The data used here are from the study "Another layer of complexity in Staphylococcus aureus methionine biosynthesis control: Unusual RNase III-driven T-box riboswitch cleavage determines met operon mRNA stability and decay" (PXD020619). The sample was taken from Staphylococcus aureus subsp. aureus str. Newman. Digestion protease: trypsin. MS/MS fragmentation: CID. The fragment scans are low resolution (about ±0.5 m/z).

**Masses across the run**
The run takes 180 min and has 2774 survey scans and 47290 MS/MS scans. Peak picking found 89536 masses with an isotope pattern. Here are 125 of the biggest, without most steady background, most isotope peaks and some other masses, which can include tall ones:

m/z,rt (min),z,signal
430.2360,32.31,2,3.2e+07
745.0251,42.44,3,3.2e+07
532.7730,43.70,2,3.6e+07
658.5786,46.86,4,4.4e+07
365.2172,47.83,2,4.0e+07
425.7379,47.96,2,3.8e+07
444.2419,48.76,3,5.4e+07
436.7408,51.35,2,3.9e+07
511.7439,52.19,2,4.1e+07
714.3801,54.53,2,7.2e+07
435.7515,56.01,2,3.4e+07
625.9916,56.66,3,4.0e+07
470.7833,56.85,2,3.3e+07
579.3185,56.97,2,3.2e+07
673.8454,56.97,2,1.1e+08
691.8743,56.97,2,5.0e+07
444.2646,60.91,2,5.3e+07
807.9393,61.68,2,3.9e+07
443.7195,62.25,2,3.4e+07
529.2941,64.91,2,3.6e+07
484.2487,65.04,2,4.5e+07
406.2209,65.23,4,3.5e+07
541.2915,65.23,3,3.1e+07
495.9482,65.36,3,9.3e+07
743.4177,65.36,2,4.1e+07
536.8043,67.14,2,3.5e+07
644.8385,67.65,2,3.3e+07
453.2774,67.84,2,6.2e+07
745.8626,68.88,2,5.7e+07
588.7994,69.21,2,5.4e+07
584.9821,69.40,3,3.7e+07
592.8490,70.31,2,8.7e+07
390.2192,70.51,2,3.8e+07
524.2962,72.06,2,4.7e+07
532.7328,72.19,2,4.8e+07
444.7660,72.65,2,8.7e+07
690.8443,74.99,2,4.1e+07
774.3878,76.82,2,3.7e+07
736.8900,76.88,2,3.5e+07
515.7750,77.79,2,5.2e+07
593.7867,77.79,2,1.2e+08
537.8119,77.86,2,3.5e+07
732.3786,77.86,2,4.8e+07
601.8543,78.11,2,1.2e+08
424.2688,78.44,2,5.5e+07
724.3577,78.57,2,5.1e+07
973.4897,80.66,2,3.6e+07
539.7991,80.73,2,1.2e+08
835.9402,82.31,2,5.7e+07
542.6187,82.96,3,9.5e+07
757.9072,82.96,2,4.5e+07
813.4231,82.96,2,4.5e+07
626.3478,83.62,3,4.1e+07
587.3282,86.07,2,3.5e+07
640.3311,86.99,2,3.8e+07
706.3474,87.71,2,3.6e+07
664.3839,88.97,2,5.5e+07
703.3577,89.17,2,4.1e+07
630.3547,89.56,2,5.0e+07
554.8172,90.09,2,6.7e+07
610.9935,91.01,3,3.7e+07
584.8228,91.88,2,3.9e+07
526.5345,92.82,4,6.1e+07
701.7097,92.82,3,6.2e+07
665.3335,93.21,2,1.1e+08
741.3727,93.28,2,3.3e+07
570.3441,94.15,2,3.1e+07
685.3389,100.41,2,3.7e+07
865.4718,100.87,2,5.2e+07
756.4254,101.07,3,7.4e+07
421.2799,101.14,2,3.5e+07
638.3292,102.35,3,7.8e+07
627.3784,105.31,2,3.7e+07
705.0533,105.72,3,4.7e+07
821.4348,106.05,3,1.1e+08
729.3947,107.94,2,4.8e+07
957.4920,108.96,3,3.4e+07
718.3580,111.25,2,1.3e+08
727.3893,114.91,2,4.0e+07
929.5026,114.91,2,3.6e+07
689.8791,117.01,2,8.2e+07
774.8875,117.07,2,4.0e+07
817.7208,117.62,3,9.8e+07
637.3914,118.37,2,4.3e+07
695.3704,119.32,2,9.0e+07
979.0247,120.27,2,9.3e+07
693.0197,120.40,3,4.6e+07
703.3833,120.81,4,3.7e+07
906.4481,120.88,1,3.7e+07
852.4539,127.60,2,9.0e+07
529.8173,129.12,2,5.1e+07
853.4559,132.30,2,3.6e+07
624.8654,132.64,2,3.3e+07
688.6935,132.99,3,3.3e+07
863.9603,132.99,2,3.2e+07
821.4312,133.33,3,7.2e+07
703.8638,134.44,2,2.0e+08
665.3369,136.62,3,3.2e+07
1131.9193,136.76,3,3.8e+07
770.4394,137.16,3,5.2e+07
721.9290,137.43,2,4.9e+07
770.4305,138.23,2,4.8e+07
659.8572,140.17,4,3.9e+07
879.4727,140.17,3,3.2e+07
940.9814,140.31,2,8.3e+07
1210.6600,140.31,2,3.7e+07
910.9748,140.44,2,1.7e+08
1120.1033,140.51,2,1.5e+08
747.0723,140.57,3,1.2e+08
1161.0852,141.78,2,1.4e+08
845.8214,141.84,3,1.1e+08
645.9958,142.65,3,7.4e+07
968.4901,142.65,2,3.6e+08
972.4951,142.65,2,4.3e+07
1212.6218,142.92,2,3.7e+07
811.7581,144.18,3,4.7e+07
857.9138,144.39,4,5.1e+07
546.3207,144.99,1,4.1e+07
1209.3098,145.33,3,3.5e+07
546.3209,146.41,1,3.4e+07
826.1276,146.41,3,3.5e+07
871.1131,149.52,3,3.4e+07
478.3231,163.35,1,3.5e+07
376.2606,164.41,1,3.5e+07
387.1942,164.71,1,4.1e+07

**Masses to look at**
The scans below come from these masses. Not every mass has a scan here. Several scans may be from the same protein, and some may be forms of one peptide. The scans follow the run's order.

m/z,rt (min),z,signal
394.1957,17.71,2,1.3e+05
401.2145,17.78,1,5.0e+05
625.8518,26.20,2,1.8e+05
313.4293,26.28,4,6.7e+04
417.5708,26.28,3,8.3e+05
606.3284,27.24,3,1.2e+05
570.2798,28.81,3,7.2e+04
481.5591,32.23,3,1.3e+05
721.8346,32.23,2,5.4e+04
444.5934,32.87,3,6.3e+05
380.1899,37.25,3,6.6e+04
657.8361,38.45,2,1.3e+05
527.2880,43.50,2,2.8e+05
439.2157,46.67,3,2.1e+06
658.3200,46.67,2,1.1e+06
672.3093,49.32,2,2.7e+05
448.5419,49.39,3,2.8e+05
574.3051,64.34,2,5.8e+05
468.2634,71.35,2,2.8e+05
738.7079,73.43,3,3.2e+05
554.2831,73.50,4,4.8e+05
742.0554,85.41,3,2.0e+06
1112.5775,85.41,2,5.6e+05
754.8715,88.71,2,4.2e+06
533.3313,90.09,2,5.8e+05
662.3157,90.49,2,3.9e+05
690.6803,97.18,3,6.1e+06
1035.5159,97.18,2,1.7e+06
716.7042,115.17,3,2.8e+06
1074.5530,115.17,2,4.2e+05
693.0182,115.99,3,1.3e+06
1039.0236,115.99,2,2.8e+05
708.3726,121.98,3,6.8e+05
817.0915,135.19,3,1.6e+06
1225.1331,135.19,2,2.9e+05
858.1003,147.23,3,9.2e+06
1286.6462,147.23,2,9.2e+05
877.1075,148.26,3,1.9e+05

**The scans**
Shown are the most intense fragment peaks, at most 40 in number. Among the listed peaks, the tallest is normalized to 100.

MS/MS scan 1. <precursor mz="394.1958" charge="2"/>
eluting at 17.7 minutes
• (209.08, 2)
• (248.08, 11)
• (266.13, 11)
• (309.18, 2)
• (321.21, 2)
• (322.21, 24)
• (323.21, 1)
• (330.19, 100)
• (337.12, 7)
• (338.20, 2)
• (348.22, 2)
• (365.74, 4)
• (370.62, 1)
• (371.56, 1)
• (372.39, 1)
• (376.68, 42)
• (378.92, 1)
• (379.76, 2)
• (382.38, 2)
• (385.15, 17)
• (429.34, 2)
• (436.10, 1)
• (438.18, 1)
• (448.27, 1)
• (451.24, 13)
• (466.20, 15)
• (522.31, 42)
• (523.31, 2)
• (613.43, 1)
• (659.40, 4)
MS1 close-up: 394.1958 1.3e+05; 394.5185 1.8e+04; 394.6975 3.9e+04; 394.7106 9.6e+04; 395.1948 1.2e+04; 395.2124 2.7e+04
Sequences that fit:
  GAHAEFR, probability 99%
Protein: Bacterial non-heme ferritin (ftnA, Q99SZ3)
Interpreted peaks: 248.08 b3-H2O, 266.13 b3, 322.21 y2, 330.19 y5++, 337.12 b4, 365.74 y6++, 385.15 precursor-H2O++, 451.24 y3, 466.20 b5, 522.31 y4, 523.31 y4 M+1, 659.40 y5

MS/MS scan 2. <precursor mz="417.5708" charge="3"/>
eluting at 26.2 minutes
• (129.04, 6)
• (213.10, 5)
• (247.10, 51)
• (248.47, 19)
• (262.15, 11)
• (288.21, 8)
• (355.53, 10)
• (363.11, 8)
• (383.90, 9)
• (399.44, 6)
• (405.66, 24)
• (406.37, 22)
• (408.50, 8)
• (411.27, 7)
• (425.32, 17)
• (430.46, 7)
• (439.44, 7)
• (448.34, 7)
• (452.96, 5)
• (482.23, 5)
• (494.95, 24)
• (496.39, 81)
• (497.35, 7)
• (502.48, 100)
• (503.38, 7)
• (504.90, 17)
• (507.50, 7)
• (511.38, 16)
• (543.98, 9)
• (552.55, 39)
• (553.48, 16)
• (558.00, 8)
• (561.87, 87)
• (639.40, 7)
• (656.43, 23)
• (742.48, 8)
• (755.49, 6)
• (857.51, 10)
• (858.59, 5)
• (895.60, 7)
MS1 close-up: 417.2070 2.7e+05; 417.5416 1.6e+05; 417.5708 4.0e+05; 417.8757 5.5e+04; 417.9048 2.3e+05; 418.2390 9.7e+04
Sequences that fit:
  KNIENGVAHIR, probability 99%
Protein: Small ribosomal subunit protein uS11 (rpsK, A6QJ67)
Interpreted peaks: 213.10 y3++, 288.21 y2, 383.90 y7++, 425.32 y3, 439.44 y8-H2O++, 448.34 y8++, 482.23 b9++, 496.39 y4, 497.35 y4 M+1, 504.90 y9++, 561.87 y10++, 639.40 b6-NH3, 656.43 b6, 755.49 b7, 895.60 y8

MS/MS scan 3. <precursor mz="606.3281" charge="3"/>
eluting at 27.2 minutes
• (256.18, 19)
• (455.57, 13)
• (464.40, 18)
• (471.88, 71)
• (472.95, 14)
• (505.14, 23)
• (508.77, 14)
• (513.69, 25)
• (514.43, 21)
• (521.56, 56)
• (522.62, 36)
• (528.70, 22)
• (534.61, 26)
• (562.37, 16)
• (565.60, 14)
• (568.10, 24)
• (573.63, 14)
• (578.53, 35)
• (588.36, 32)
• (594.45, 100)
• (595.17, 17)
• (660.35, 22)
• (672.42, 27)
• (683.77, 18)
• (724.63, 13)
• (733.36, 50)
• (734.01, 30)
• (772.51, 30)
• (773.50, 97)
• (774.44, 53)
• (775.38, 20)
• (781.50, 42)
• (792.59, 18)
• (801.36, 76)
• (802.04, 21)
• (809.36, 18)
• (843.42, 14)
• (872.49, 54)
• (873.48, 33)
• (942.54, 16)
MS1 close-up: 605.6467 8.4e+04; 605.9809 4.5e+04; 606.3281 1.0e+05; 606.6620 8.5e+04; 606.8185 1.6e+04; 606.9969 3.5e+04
Sequences that fit:
  NTK[Label:13C(6)15N(2)]VENDK[Label:13C(6)15N(2)]VTTSVETK[Label:13C(6)15N(2)], probability 99%
Protein: Lytic regulatory protein (NWMN_2051, A0A0H3KE71)
Interpreted peaks: 256.18 y2, 464.40 b8-H2O++, 505.14 y9++, 521.56 b14+++, 562.37 y10++ or b5-H2O, 573.63 b10++, 672.42 y6, 683.77 y12++, 724.63 y13-H2O++, 733.36 y13++, 772.51 b14-H2O++, 773.50 y7, 774.44 y7 M+1, 781.50 b14++, 792.59 y14-H2O++ or b7-NH3, 801.36 y14++, 809.36 b7, 872.49 y8, 873.48 y8 M+1

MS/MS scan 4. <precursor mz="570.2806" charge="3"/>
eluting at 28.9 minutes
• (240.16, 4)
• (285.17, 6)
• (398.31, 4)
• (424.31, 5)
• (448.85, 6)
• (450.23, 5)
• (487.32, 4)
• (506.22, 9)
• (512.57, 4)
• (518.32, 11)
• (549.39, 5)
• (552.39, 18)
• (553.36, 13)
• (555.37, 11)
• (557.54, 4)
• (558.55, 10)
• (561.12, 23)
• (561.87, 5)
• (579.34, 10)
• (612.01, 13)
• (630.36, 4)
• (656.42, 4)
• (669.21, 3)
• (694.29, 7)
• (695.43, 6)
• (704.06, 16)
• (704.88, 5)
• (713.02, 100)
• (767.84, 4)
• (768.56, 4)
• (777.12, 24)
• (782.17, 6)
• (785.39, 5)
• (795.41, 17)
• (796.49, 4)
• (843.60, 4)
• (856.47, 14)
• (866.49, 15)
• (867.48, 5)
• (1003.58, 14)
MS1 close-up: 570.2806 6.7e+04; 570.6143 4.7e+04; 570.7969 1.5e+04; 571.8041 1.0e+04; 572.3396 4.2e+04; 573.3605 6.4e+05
Sequences that fit:
  [Carbamidomethyl]-VKSDNNKATDEFQR, probability 70%
  another sequence or form, probability 30%
Protein: Small ribosomal subunit protein bS6 (rpsF, A6QE47), if the peptide is right
Interpreted peaks: 398.31 y6++, 448.85 b8-H2O++, 450.23 y3, 487.32 b4, 518.32 y13+++, 579.34 y4, 612.01 y10++, 630.36 b11++, 694.29 y5, 704.06 b12++ or y12-H2O++, 713.02 y12++, 777.12 y13++, 795.41 y6, 796.49 y6 M+1, 843.60 b7, 866.49 y7, 867.48 y7 M+1

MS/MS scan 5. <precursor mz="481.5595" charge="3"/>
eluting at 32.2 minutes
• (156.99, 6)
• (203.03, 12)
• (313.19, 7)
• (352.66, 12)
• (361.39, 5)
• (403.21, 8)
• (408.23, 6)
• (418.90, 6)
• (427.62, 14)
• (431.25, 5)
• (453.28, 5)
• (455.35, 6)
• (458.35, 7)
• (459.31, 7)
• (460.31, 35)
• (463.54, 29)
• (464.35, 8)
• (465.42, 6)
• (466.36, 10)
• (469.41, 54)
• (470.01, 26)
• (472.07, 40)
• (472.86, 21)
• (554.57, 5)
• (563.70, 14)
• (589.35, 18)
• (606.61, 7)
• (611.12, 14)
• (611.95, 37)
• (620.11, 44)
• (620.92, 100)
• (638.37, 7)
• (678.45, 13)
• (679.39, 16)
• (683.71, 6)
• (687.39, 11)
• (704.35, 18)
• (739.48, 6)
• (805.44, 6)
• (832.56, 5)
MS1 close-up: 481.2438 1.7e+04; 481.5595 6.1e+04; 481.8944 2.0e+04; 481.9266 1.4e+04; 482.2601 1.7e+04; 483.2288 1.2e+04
Sequences that fit:
  SDNNK[Label:13C(6)15N(2)]ATDEFQR[Label:13C(6)15N(4)], probability 99%
Protein: Small ribosomal subunit protein bS6 (rpsF, A6QE47)
Interpreted peaks: 203.03 b2, 313.19 y2, 352.66 y5++, 361.39 b7-H2O++, 418.90 b8-H2O++, 427.62 b8++, 431.25 b4, 460.31 y3, 563.70 y9++, 589.35 y4, 611.95 y10-H2O++, 620.92 y10++, 638.37 b6, 678.45 y11++, 687.39 y5-NH3, 704.35 y5, 739.48 b7, 805.44 y6

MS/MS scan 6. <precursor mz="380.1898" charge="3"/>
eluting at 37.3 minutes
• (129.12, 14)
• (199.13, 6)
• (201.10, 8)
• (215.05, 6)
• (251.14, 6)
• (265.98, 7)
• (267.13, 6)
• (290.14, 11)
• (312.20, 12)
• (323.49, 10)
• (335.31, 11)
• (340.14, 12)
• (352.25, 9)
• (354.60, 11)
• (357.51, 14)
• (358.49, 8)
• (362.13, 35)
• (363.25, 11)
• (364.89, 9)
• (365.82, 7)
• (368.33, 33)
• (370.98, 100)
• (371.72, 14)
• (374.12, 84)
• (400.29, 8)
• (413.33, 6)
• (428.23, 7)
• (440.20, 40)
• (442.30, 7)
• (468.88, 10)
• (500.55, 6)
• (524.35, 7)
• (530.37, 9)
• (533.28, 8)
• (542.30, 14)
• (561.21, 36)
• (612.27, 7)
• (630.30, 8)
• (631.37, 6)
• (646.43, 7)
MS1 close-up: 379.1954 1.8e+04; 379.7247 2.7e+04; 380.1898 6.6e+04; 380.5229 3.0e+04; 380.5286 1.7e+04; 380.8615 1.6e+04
Sequences that fit:
  QMSIHEVER[Label:13C(6)15N(4)], probability 95%
Protein: NAD-specific glutamate dehydrogenase (gluD, Q99VD0)
Interpreted peaks: 290.14 b5-H2O++, 340.14 y5++, 354.60 b6-H2O++, 374.12 precursor-H2O+++, 440.20 y7++, 442.30 b4-H2O, 468.88 b8-H2O++, 542.30 y4

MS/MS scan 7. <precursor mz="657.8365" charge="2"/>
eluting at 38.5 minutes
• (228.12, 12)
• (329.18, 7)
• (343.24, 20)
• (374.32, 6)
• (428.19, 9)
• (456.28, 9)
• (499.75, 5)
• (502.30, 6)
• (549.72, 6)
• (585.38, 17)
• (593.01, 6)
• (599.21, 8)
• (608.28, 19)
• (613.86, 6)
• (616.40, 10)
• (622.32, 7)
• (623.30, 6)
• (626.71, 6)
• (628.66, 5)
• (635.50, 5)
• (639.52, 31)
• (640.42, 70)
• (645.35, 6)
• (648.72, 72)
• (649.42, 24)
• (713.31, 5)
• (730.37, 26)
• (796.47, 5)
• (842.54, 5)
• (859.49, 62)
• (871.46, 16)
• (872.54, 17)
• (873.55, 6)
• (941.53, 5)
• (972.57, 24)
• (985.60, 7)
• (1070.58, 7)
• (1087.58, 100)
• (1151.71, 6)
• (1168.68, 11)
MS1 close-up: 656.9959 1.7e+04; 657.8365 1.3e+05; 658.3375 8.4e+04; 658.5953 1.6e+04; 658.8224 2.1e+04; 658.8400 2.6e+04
Sequences that fit:
  VQDIENNQNLK, probability 99%
Protein: ABC transporter, substrate-binding protein (NWMN_0173, A0A0H3KDN6)
Interpreted peaks: 228.12 b2, 343.24 b3, 374.32 y3, 428.19 a4, 456.28 b4, 502.30 y4, 585.38 b5, 608.28 y10++, 616.40 y5, 648.72 precursor-H2O++, 730.37 y6, 796.47 b7-NH3, 842.54 y7-NH3, 859.49 y7, 941.53 b8, 972.57 y8, 1070.58 y9-NH3, 1087.58 y9, 1151.71 b10-NH3, 1168.68 b10

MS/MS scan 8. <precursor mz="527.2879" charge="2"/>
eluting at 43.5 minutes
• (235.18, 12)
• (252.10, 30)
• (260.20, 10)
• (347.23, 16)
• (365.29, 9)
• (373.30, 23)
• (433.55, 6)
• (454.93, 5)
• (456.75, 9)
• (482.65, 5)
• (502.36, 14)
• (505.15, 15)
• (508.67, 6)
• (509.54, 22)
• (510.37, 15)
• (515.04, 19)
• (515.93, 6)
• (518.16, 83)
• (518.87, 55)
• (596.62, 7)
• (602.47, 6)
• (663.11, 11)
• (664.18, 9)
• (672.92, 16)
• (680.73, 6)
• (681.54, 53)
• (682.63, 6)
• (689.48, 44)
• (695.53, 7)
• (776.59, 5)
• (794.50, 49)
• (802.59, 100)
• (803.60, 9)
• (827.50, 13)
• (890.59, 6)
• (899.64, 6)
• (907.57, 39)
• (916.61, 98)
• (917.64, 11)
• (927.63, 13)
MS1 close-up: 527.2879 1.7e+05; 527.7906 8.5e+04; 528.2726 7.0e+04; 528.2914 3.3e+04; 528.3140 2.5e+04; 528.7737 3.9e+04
Sequences that fit:
  HNISNDIIK, probability 99%
Protein: ABC transporter, substrate-binding protein (NWMN_0173, A0A0H3KDN6)
Interpreted peaks: 235.18 b2-NH3, 252.10 b2, 260.20 y2, 347.23 b3-H2O, 365.29 b3, 373.30 y3, 518.16 precursor-H2O++, 602.47 y5, 689.48 y6, 776.59 b7-H2O, 794.50 b7, 802.59 y7, 803.60 y7 M+1, 890.59 b8-NH3, 899.64 y8-NH3, 907.57 b8, 916.61 y8, 917.64 y8 M+1

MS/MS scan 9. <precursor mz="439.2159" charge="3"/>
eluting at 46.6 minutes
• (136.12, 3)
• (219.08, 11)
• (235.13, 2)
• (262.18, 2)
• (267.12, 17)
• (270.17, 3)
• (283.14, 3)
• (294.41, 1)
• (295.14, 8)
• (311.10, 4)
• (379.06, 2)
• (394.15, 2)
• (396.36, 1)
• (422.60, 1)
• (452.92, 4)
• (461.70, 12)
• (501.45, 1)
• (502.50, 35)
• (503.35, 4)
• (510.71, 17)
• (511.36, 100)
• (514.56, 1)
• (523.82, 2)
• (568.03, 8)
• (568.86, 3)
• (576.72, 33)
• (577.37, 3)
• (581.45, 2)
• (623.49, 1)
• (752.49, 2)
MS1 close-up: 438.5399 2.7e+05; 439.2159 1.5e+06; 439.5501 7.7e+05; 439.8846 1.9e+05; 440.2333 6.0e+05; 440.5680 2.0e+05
Sequences that fit:
  YMVIR[Label:13C(6)15N(4)]EDEDK[Label:13C(6)15N(2)], probability 99%
Protein: Small ribosomal subunit protein bS6 (rpsF, A6QE47)
Interpreted peaks: 267.12 a2, 270.17 y2, 295.14 b2, 394.15 b3, 452.92 y7-H2O++, 461.70 y7++, 502.50 y8-H2O++, 511.36 y8++, 568.03 y9-H2O++, 576.72 y9++, 581.45 b9++

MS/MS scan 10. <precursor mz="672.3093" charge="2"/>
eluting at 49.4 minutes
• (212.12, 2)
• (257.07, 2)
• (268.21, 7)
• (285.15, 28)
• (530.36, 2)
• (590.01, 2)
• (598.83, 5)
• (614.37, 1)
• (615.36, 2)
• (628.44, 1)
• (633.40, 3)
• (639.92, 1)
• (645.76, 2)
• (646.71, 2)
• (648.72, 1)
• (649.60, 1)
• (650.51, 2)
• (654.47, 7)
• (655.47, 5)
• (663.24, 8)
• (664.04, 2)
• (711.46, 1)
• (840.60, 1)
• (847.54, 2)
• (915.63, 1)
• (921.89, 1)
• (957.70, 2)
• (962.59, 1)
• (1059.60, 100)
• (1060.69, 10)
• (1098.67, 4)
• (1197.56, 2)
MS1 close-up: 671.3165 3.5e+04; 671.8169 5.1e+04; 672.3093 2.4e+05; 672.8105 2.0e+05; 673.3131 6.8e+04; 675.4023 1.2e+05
Sequences that fit:
  FHPDVDEEEVK, probability 99%
Protein: NAD-specific glutamate dehydrogenase (gluD, Q99VD0)
Interpreted peaks: 268.21 b2-NH3, 285.15 b2, 530.36 y9++, 598.83 y10++, 615.36 y5-H2O, 633.40 y5, 663.24 precursor-H2O++, 847.54 y7, 1059.60 y9, 1060.69 y9 M+1, 1098.67 b9, 1197.56 b10

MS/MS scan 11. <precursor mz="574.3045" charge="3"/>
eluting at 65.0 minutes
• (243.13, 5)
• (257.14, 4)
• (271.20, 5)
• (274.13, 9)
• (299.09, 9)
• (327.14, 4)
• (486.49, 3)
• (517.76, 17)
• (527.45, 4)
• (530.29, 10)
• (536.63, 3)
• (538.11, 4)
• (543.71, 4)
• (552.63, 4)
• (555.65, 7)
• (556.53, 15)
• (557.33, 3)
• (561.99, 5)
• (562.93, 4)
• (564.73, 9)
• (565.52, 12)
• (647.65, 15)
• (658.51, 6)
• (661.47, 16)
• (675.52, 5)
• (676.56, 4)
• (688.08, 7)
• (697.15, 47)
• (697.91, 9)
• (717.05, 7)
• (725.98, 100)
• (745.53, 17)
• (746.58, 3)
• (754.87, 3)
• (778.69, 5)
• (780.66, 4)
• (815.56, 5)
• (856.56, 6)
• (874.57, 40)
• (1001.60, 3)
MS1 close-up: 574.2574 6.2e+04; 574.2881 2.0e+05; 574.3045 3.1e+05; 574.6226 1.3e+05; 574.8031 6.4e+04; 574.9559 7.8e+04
Sequences that fit: unidentified

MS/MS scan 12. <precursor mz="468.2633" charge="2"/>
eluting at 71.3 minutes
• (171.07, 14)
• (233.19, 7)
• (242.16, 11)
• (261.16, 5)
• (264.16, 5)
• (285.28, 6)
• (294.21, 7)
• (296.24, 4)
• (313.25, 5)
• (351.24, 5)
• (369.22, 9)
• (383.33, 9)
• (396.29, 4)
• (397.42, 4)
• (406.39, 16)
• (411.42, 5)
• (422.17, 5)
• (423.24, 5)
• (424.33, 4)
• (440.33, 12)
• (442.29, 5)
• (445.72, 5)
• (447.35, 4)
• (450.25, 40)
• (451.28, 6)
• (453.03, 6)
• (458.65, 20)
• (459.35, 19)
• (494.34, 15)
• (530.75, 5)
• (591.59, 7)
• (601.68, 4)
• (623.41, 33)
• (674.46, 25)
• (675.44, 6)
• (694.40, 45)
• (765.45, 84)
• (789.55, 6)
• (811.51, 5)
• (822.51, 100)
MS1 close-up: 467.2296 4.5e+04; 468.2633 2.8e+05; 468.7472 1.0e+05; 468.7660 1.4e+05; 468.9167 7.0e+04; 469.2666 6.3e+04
Sequences that fit:
  IGAAESLFK, probability 99%
Protein: ABC transporter, substrate-binding protein (NWMN_0173, A0A0H3KDN6)
Interpreted peaks: 171.07 b2, 242.16 b3, 285.28 a4, 294.21 y2, 313.25 b4, 383.33 y7++, 442.29 b5, 459.35 precursor-H2O++, 494.34 y4, 623.41 y5, 694.40 y6, 765.45 y7, 789.55 b8, 822.51 y8

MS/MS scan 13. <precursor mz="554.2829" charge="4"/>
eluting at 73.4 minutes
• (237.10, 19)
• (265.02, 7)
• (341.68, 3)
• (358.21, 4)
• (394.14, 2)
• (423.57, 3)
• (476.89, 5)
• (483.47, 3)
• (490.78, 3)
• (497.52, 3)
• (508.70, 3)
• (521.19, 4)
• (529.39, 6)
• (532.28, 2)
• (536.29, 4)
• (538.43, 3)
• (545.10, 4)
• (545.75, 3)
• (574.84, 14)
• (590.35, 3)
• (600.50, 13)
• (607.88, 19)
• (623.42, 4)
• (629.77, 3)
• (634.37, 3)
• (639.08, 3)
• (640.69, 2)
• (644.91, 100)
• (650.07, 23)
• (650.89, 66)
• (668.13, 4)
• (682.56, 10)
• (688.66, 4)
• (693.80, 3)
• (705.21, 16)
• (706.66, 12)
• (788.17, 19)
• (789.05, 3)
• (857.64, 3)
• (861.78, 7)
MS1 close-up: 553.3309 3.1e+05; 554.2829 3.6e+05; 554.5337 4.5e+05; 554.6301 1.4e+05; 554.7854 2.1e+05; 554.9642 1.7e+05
Sequences that fit:
  TYEVM[Oxidation]YIVRPNIEEDAKK, probability 99%
Protein: Small ribosomal subunit protein bS6 (rpsF, A6QE47)
Interpreted peaks: 237.10 a2, 265.02 b2, 394.14 b3, 574.84 y14+++, 590.35 y5, 600.50 y10++, 607.88 y15+++, 644.91 y16-H2O+++, 650.07 y11++, 650.89 y16+++, 705.21 y17+++, 706.66 y12++, 788.17 y13++

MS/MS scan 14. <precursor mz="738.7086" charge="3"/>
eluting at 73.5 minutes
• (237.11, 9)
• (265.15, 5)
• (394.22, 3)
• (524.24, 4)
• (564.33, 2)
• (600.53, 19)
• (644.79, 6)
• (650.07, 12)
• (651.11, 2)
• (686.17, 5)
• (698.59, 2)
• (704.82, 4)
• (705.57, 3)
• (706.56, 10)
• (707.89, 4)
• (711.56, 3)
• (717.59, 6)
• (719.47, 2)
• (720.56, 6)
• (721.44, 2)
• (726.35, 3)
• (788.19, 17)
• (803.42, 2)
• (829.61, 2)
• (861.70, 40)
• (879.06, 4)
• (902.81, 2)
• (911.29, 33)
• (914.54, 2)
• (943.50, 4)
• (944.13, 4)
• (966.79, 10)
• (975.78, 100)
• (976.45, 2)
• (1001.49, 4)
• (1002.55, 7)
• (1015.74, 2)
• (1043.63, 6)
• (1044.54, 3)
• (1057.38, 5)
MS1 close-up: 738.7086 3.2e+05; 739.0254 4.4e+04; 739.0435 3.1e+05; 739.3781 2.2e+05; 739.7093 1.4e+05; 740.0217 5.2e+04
Same neutral mass as scan 13, in a different charge state and at about the same time. Recurring here: that scan's b2, b3, y10++, y11++, y12++ and y13++.
Sequences that fit:
  TYEVM[Oxidation]YIVRPNIEEDAKK, probability 99%
Protein: Small ribosomal subunit protein bS6 (rpsF, A6QE47)
Interpreted peaks: 237.11 a2, 265.15 b2, 394.22 b3, 600.53 y10++, 650.07 y11++, 706.56 y12++, 719.47 y6, 788.19 y13++, 803.42 b6, 861.70 y14++, 911.29 y15++, 966.79 y16-H2O++, 975.78 y16++, 1043.63 y9, 1044.54 y9 M+1, 1057.38 y17++

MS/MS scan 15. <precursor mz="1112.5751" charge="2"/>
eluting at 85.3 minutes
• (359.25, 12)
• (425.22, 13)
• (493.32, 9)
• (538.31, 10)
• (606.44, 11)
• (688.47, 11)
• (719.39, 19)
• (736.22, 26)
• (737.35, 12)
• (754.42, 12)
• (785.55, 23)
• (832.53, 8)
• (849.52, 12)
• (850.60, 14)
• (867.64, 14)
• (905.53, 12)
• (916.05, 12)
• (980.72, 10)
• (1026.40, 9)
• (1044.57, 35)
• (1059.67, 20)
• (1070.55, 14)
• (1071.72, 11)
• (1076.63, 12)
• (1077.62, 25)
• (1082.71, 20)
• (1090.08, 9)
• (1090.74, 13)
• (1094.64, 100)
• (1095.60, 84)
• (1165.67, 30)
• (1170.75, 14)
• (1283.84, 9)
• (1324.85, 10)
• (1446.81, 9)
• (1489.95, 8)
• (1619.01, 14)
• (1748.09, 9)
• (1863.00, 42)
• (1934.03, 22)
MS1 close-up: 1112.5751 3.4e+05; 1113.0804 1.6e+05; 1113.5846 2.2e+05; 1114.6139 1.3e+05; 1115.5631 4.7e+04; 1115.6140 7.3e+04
Sequences that fit:
  TYEVMYIVR[Label:13C(6)15N(4)]PNIEEDAK[Label:13C(6)15N(2)]K[Label:13C(6)15N(2)], probability 99%
Protein: Small ribosomal subunit protein bS6 (rpsF, A6QE47)
Interpreted peaks: 493.32 b4, 606.44 y5, 719.39 y12++, 916.05 y15++, 980.72 y16++, 1059.67 y9, 1165.67 b9, 1324.85 y11, 1489.95 b12, 1619.01 b13, 1748.09 b14, 1863.00 b15, 1934.03 b16

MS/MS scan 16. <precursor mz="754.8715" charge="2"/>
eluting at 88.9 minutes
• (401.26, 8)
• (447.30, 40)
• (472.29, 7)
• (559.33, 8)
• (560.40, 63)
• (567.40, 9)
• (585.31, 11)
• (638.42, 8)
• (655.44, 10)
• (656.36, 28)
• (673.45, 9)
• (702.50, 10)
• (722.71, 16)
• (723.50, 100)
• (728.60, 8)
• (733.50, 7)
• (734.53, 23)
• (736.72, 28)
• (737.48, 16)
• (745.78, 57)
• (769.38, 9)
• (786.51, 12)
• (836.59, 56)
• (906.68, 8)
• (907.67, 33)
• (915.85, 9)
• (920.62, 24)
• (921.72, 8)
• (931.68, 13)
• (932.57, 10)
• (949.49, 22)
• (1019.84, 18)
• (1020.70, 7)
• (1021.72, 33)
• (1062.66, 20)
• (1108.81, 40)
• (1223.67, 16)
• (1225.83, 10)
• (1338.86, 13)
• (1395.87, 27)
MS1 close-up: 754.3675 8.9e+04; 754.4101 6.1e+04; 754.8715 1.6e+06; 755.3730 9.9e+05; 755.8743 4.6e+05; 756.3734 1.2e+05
Sequences that fit:
  IGDDSNALYLYEK[Label:13C(6)15N(2)], probability 99%
Protein: Bacterial non-heme ferritin (ftnA, Q99SZ3)
Interpreted peaks: 401.26 b4, 447.30 y3, 560.40 y4, 585.31 b6-NH3, 655.44 b7-H2O, 656.36 b7-NH3, 673.45 b7, 723.50 y5, 745.78 precursor-H2O++, 769.38 b8-NH3, 786.51 b8, 836.59 y6, 907.67 y7, 931.68 b9-H2O, 949.49 b9, 1021.72 y8, 1062.66 b10, 1108.81 y9, 1223.67 y10, 1225.83 b11, 1338.86 y11, 1395.87 y12

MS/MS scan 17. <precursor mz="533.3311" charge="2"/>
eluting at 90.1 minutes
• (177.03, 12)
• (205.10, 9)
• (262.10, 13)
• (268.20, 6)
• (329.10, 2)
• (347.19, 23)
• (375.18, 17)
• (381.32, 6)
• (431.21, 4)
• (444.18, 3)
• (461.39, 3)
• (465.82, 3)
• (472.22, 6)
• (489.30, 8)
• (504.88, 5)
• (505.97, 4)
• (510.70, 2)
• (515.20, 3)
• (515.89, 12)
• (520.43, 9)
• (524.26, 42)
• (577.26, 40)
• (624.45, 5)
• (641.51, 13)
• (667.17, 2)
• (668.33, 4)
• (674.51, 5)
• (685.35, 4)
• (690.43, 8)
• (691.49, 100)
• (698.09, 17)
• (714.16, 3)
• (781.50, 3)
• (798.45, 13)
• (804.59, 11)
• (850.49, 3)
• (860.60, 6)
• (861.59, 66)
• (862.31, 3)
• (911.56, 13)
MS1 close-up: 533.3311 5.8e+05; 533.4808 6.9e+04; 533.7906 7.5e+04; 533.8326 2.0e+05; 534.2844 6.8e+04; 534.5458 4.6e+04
Sequences that fit:
  GFGINPVIIK[Label:13C(6)15N(2)], probability 99%
Protein: Uridylate kinase (pyrH, A6QGF8)
Interpreted peaks: 177.03 a2, 205.10 b2, 262.10 b3, 268.20 y2, 347.19 a4, 375.18 b4, 381.32 y3, 431.21 y8++, 472.22 b5-NH3, 489.30 b5, 504.88 y9++, 524.26 precursor-H2O++, 577.26 y5, 668.33 b7-NH3, 674.51 y6-NH3, 685.35 b7, 691.49 y6, 781.50 b8-NH3, 798.45 b8, 804.59 y7, 861.59 y8, 911.56 b9

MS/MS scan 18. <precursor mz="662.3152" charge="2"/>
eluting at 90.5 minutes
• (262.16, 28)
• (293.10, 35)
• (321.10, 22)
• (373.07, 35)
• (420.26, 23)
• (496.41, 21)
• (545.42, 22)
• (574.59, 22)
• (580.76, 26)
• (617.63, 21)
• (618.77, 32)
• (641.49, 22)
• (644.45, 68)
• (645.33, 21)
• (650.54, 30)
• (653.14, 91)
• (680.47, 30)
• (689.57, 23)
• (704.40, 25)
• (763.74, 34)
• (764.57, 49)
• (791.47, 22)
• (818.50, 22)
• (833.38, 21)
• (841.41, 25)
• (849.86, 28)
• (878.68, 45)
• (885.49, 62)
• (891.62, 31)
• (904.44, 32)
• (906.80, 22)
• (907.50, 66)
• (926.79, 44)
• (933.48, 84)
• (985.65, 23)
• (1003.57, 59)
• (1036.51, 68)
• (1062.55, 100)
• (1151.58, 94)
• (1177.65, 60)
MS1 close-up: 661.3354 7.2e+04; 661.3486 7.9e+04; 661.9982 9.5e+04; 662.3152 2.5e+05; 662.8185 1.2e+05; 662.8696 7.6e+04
Sequences that fit:
  [Delta:H(2)C(2)]-YMVIREDEDK, probability 45%
  another sequence or form, probability 55%
Protein: Small ribosomal subunit protein bS6 (rpsF, A6QE47), if the peptide is right
Interpreted peaks: 262.16 y2, 293.10 a2, 321.10 b2, 420.26 b3, 653.14 precursor-H2O++, 791.47 y6, 818.50 b6, 904.44 y7, 933.48 b7, 1003.57 y8, 1062.55 b8, 1177.65 b9

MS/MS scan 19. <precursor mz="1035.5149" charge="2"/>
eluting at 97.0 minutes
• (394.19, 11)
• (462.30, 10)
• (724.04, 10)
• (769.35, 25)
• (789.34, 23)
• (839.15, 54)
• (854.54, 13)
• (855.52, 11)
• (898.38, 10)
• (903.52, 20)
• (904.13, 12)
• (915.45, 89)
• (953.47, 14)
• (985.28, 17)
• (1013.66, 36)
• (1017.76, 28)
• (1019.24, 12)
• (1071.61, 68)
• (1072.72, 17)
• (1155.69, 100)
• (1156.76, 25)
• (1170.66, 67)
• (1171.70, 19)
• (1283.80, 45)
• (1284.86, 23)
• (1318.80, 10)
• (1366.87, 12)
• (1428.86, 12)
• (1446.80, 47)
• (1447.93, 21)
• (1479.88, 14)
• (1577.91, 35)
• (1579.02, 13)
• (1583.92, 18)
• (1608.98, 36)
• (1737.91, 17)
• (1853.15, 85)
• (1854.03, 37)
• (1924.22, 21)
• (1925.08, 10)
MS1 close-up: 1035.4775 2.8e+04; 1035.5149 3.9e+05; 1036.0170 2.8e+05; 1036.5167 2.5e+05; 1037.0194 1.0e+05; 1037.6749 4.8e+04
Relative to scan 14, the neutral mass is about 144.09 Da lighter. Recurring here: scan 14's b3. Moved by the same mass, divided by the ion's charge: that scan's y15++ to 839.15 (y14++ here), y16++ to 903.52 (y15++ here), y17++ to 985.28 (y16++ here).
Sequences that fit:
  TYEVMYIVRPNIEEDAK, probability 99%
Protein: Small ribosomal subunit protein bS6 (rpsF, A6QE47)
Interpreted peaks: 394.19 b3, 462.30 y4, 724.04 y12++, 769.35 b6-H2O, 839.15 y14++, 903.52 y15++, 915.45 y8, 985.28 y16++, 1071.61 y9, 1072.72 y9 M+1, 1155.69 b9, 1156.76 b9 M+1, 1170.66 y10, 1171.70 y10 M+1, 1283.80 y11, 1284.86 y11 M+1, 1366.87 b11, 1428.86 y12-H2O, 1446.80 y12, 1447.93 y12 M+1, 1479.88 b12, 1577.91 y13, 1579.02 y13 M+1, 1608.98 b13, 1737.91 b14, 1853.15 b15, 1854.03 b15 M+1

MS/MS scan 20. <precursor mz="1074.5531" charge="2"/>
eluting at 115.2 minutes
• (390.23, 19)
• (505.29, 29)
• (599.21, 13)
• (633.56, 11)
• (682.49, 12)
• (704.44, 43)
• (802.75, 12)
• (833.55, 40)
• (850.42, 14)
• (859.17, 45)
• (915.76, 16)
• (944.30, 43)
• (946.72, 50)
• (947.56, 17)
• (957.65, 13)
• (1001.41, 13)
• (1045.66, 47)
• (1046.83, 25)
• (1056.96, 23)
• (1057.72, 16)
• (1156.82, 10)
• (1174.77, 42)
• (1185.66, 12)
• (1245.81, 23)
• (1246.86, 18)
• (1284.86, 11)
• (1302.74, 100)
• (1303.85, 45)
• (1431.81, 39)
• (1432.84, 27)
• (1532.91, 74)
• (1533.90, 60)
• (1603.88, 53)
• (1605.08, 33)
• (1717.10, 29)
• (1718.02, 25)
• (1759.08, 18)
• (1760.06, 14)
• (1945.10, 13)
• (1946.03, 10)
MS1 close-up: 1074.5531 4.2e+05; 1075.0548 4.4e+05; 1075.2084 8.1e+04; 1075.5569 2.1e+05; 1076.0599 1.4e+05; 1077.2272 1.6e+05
Sequences that fit:
  FNGILATEGAEVLEAKDWGK, probability 99%
Protein: Small ribosomal subunit protein bS6 (rpsF, A6QE47)
Interpreted peaks: 390.23 y3, 505.29 y4, 633.56 y5, 704.44 y6, 802.75 y15++, 833.55 y7, 859.17 y16++, 915.76 y17++, 944.30 y18++, 946.72 y8, 947.56 y8 M+1, 957.65 b10-NH3, 1001.41 y19++, 1045.66 y9, 1046.83 y9 M+1, 1174.77 y10, 1185.66 b12-NH3, 1245.81 y11, 1246.86 y11 M+1, 1284.86 y12-H2O, 1302.74 y12, 1303.85 y12 M+1, 1431.81 y13, 1432.84 y13 M+1, 1532.91 y14, 1533.90 y14 M+1, 1603.88 y15, 1605.08 y15 M+1, 1717.10 y16, 1718.02 y16 M+1, 1759.08 b17, 1760.06 b17 M+1, 1945.10 b18, 1946.03 b18 M+1

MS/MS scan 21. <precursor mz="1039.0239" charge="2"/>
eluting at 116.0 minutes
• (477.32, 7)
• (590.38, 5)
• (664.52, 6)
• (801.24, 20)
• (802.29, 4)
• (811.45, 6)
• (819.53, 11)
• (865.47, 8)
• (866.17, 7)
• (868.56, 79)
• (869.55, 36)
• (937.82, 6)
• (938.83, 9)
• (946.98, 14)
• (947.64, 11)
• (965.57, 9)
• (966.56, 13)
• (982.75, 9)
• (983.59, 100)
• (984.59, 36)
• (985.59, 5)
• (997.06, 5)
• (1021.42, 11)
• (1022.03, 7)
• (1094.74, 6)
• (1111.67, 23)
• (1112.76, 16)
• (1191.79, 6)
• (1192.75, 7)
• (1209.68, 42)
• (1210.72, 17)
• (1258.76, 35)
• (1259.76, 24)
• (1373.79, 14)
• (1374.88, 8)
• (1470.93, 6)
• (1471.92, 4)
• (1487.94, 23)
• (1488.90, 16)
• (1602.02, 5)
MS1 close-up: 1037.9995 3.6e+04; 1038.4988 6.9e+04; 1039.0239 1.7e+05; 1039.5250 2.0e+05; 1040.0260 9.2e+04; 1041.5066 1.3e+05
Sequences that fit:
  LAYEINDFKDGFYNIVR, probability 99%
Protein: Small ribosomal subunit protein bS6 (rpsF, A6QE47)
Interpreted peaks: 477.32 b4, 590.38 b5, 664.52 y5, 801.24 y13++, 811.45 y6, 819.53 b7, 865.47 y14++, 868.56 y7, 869.55 y7 M+1, 946.98 y15++, 965.57 y8-H2O, 966.56 b8, 982.75 y16++, 983.59 y8, 984.59 y8 M+1, 1111.67 y9, 1112.76 y9 M+1, 1191.79 b10-H2O, 1192.75 b10-NH3, 1209.68 b10, 1210.72 b10 M+1, 1258.76 y10, 1259.76 y10 M+1, 1373.79 y11, 1374.88 y11 M+1, 1470.93 y12-NH3, 1471.92 y12-NH3 M+1, 1487.94 y12, 1488.90 y12 M+1

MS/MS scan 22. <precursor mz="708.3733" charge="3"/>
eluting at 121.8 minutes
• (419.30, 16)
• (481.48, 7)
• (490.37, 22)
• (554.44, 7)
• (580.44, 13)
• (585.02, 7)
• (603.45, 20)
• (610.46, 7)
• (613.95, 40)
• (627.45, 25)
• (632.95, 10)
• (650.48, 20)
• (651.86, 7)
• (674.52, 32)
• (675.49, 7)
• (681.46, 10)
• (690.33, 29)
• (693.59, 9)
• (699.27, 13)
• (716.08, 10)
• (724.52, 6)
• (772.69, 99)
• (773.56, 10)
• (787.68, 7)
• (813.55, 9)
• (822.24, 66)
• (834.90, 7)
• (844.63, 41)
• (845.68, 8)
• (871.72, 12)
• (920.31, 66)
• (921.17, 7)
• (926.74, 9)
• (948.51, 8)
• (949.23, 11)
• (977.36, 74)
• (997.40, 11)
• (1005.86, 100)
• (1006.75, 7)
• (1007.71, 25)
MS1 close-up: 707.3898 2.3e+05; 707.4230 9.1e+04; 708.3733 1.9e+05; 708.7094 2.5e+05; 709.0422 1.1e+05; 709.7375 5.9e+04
Sequences that fit:
  LGGGPVVIMMDATSIAHQGLR, probability 99%
Protein: Glutamyl-aminopeptidase (NWMN_2354, A0A0H3KEZ7)
Interpreted peaks: 481.48 b6, 580.44 b7, 585.02 y11++, 610.46 y5, 613.95 y17+++, 632.95 y18+++, 650.48 y12++, 651.86 y19+++, 681.46 y6, 693.59 b8, 716.08 y13++, 772.69 y14++, 822.24 y15++, 871.72 y16++, 920.31 y17++, 948.51 y18++, 977.36 y19++, 1005.86 y20++

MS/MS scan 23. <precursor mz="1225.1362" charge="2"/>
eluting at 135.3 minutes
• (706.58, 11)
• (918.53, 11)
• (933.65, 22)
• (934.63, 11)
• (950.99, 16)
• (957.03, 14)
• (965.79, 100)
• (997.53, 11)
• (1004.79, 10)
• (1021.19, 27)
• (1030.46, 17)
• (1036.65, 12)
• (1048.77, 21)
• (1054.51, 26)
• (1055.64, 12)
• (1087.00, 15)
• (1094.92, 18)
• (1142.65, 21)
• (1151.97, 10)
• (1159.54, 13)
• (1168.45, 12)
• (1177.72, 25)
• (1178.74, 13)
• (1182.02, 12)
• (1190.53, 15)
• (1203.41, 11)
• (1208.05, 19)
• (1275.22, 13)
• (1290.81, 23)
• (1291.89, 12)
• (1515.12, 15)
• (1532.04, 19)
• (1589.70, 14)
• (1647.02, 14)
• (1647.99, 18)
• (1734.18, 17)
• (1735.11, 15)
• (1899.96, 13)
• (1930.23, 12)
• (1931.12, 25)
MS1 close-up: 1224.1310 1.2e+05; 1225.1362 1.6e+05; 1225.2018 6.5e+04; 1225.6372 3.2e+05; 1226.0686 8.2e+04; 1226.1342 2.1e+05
Sequences that fit:
  NYIEPVSDQIIEDNLGGIFGKK, probability 99%
Protein: Glutamyl-aminopeptidase (NWMN_2354, A0A0H3KEZ7)
Interpreted peaks: 706.58 y7, 918.53 b8, 933.65 y9, 934.63 y9 M+1, 965.79 y18++, 1021.19 y19-H2O++, 1030.46 y19++, 1048.77 y10, 1087.00 y20++, 1142.65 b10-NH3, 1168.45 y21++, 1177.72 y11, 1178.74 y11 M+1, 1290.81 y12, 1291.89 y12 M+1, 1532.04 y14, 1647.02 y15, 1734.18 y16, 1735.11 y16 M+1, 1930.23 y18

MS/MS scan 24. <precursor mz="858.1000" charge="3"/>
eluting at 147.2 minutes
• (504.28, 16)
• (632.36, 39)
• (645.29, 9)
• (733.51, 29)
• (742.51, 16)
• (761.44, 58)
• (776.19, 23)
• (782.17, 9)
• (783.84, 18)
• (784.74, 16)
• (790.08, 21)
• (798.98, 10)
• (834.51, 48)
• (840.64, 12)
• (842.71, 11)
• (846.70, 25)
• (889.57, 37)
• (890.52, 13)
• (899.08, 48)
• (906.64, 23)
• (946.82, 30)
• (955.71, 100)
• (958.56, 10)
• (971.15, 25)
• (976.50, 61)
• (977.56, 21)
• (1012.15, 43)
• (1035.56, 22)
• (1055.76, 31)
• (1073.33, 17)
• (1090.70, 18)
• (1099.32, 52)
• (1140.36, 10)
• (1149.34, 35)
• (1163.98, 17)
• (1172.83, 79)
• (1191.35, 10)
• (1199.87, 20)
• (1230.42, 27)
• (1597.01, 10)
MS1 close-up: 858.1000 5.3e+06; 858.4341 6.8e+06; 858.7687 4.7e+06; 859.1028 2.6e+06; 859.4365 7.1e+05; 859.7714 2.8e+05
Sequences that fit:
  IDFSSILETFKDSLSQEQEVTR, probability 99%
Protein: Bacterial non-heme ferritin (ftnA, Q99SZ3)
Interpreted peaks: 504.28 y4, 632.36 y5, 645.29 b6-H2O, 733.51 b13-H2O++ or y19+++, 742.51 b13++, 761.44 y6, 782.17 y20+++, 783.84 y13++, 790.08 b14-H2O++, 798.98 b14++, 834.51 y14++, 842.71 b15++, 889.57 y7, 890.52 y7 M+1, 899.08 y15++, 906.64 b16++, 955.71 y16++, 958.56 y8-H2O, 971.15 b17++, 976.50 y8, 977.56 y8 M+1, 1012.15 y17++, 1055.76 y18++, 1090.70 b19-H2O++ or y19-NH3++, 1099.32 y19++, 1140.36 b20-H2O++, 1149.34 b20++, 1172.83 y20++, 1199.87 b21++, 1230.42 y21++

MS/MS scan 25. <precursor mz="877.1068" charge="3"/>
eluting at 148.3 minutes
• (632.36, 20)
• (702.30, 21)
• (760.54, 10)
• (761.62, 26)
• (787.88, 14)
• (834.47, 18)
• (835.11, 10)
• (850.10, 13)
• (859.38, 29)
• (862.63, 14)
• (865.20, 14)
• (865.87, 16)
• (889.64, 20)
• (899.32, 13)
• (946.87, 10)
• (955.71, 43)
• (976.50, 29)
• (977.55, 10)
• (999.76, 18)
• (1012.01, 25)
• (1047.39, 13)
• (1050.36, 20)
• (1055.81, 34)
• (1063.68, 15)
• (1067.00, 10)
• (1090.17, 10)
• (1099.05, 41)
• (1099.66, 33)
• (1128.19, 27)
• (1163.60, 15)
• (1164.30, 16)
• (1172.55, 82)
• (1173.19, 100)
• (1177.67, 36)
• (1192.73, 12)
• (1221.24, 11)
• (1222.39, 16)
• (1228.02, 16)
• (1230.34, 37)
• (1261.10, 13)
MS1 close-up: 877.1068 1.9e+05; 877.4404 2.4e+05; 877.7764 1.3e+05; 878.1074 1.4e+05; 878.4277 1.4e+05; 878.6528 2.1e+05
Relative to scan 24, the neutral mass is about 57.02 Da heavier. The peaks in common include scan 24's y14++, y15++, y16++, y17++, y18++, y19++, y20++ and y21++. Shifted by that mass, divided by the ion's charge: scan 24's b17++ to 999.76, b20++ to 1177.67.
Sequences that fit:
  [Carbamidomethyl]-IDFSSILETFKDSLSQEQEVTR, probability 75%
  another sequence or form, probability 25%
Protein: Bacterial non-heme ferritin (ftnA, Q99SZ3), if the peptide is right
Interpreted peaks: 632.36 y5, 761.62 y6, 834.47 y14++, 889.64 y7, 899.32 y15++, 955.71 y16++, 976.50 y8, 977.55 y8 M+1, 999.76 b17++, 1012.01 y17++, 1055.81 y18++, 1063.68 b9 or b18++, 1099.05 y19++, 1128.19 b19++, 1172.55 y20++, 1177.67 b20++, 1192.73 b10-H2O, 1230.34 y21++

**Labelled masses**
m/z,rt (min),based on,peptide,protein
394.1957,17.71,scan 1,GAHAEFR,ftnA
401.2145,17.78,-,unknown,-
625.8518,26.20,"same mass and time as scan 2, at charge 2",KNIENGVAHIR,rpsK
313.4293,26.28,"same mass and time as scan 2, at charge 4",KNIENGVAHIR,rpsK
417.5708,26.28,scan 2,KNIENGVAHIR,rpsK
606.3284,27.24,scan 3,NTK[Label:13C(6)15N(2)]VENDK[Label:13C(6)15N(2)]VTTSVETK[Label:13C(6)15N(2)],Lytic regulatory protein (A0A0H3KE71)
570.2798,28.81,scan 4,[Carbamidomethyl]-VKSDNNKATDEFQR (uncertain),"rpsF, if the peptide is right"
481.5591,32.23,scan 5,SDNNK[Label:13C(6)15N(2)]ATDEFQR[Label:13C(6)15N(4)],rpsF
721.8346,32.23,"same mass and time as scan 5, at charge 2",SDNNK[Label:13C(6)15N(2)]ATDEFQR[Label:13C(6)15N(4)],rpsF
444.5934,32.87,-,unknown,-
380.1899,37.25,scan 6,QMSIHEVER[Label:13C(6)15N(4)],gluD
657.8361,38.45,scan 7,VQDIENNQNLK,"ABC transporter, substrate-binding protein (A0A0H3KDN6)"
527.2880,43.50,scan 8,HNISNDIIK,"ABC transporter, substrate-binding protein (A0A0H3KDN6)"
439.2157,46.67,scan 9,YMVIR[Label:13C(6)15N(4)]EDEDK[Label:13C(6)15N(2)],rpsF
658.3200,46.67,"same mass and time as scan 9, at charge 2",YMVIR[Label:13C(6)15N(4)]EDEDK[Label:13C(6)15N(2)],rpsF
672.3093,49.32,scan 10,FHPDVDEEEVK,gluD
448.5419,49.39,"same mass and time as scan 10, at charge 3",FHPDVDEEEVK,gluD
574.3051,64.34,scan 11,unknown,-
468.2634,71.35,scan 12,IGAAESLFK,"ABC transporter, substrate-binding protein (A0A0H3KDN6)"
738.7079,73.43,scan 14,TYEVM[Oxidation]YIVRPNIEEDAKK,rpsF
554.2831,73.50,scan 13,TYEVM[Oxidation]YIVRPNIEEDAKK,rpsF
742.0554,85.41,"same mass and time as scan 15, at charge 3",TYEVMYIVR[Label:13C(6)15N(4)]PNIEEDAK[Label:13C(6)15N(2)]K[Label:13C(6)15N(2)],rpsF
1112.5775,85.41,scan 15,TYEVMYIVR[Label:13C(6)15N(4)]PNIEEDAK[Label:13C(6)15N(2)]K[Label:13C(6)15N(2)],rpsF
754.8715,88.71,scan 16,IGDDSNALYLYEK[Label:13C(6)15N(2)],ftnA
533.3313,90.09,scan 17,GFGINPVIIK[Label:13C(6)15N(2)],pyrH
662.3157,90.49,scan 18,[Delta:H(2)C(2)]-YMVIREDEDK (only a guess),"rpsF, if the peptide is right"
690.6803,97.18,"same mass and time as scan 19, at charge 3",TYEVMYIVRPNIEEDAK,rpsF
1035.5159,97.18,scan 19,TYEVMYIVRPNIEEDAK,rpsF
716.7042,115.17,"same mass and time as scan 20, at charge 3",FNGILATEGAEVLEAKDWGK,rpsF
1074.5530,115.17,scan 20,FNGILATEGAEVLEAKDWGK,rpsF
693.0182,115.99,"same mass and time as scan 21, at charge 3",LAYEINDFKDGFYNIVR,rpsF
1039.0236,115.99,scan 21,LAYEINDFKDGFYNIVR,rpsF
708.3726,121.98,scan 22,LGGGPVVIMMDATSIAHQGLR,Glutamyl-aminopeptidase (A0A0H3KEZ7)
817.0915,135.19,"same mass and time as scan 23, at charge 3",NYIEPVSDQIIEDNLGGIFGKK,Glutamyl-aminopeptidase (A0A0H3KEZ7)
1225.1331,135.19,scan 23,NYIEPVSDQIIEDNLGGIFGKK,Glutamyl-aminopeptidase (A0A0H3KEZ7)
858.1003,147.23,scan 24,IDFSSILETFKDSLSQEQEVTR,ftnA
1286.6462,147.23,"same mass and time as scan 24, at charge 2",IDFSSILETFKDSLSQEQEVTR,ftnA
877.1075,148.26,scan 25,[Carbamidomethyl]-IDFSSILETFKDSLSQEQEVTR (uncertain),"ftnA, if the peptide is right"

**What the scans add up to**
- Scans 1, 16 and 24: 3 peptides of Bacterial non-heme ferritin (ftnA, Q99SZ3). These scans cover residues 65-71, 78-99 and 144-156 of its 166 residues. Scan 25 may belong here too.
- Scans 5, 9, 13, 14, 15, 19, 20 and 21: 6 peptides of Small ribosomal subunit protein bS6 (rpsF, A6QE47). These scans cover residues 3-20, 26-45, 48-64, 67-78 and 89-98 of its 98 residues. Scans 4 and 18 may belong here too.
- Scans 6 and 10: 2 peptides of NAD-specific glutamate dehydrogenase (gluD, Q99VD0). These scans cover residues 75-85 and 115-123 of its 414 residues.
- Scans 7, 8 and 12: 3 peptides of ABC transporter, substrate-binding protein (NWMN_0173, A0A0H3KDN6). These scans cover residues 51-59, 234-244 and 438-446 of its 491 residues.
- Scans 22 and 23: 2 peptides of Glutamyl-aminopeptidase (NWMN_2354, A0A0H3KEZ7). These scans cover residues 30-51 and 254-274 of its 358 residues.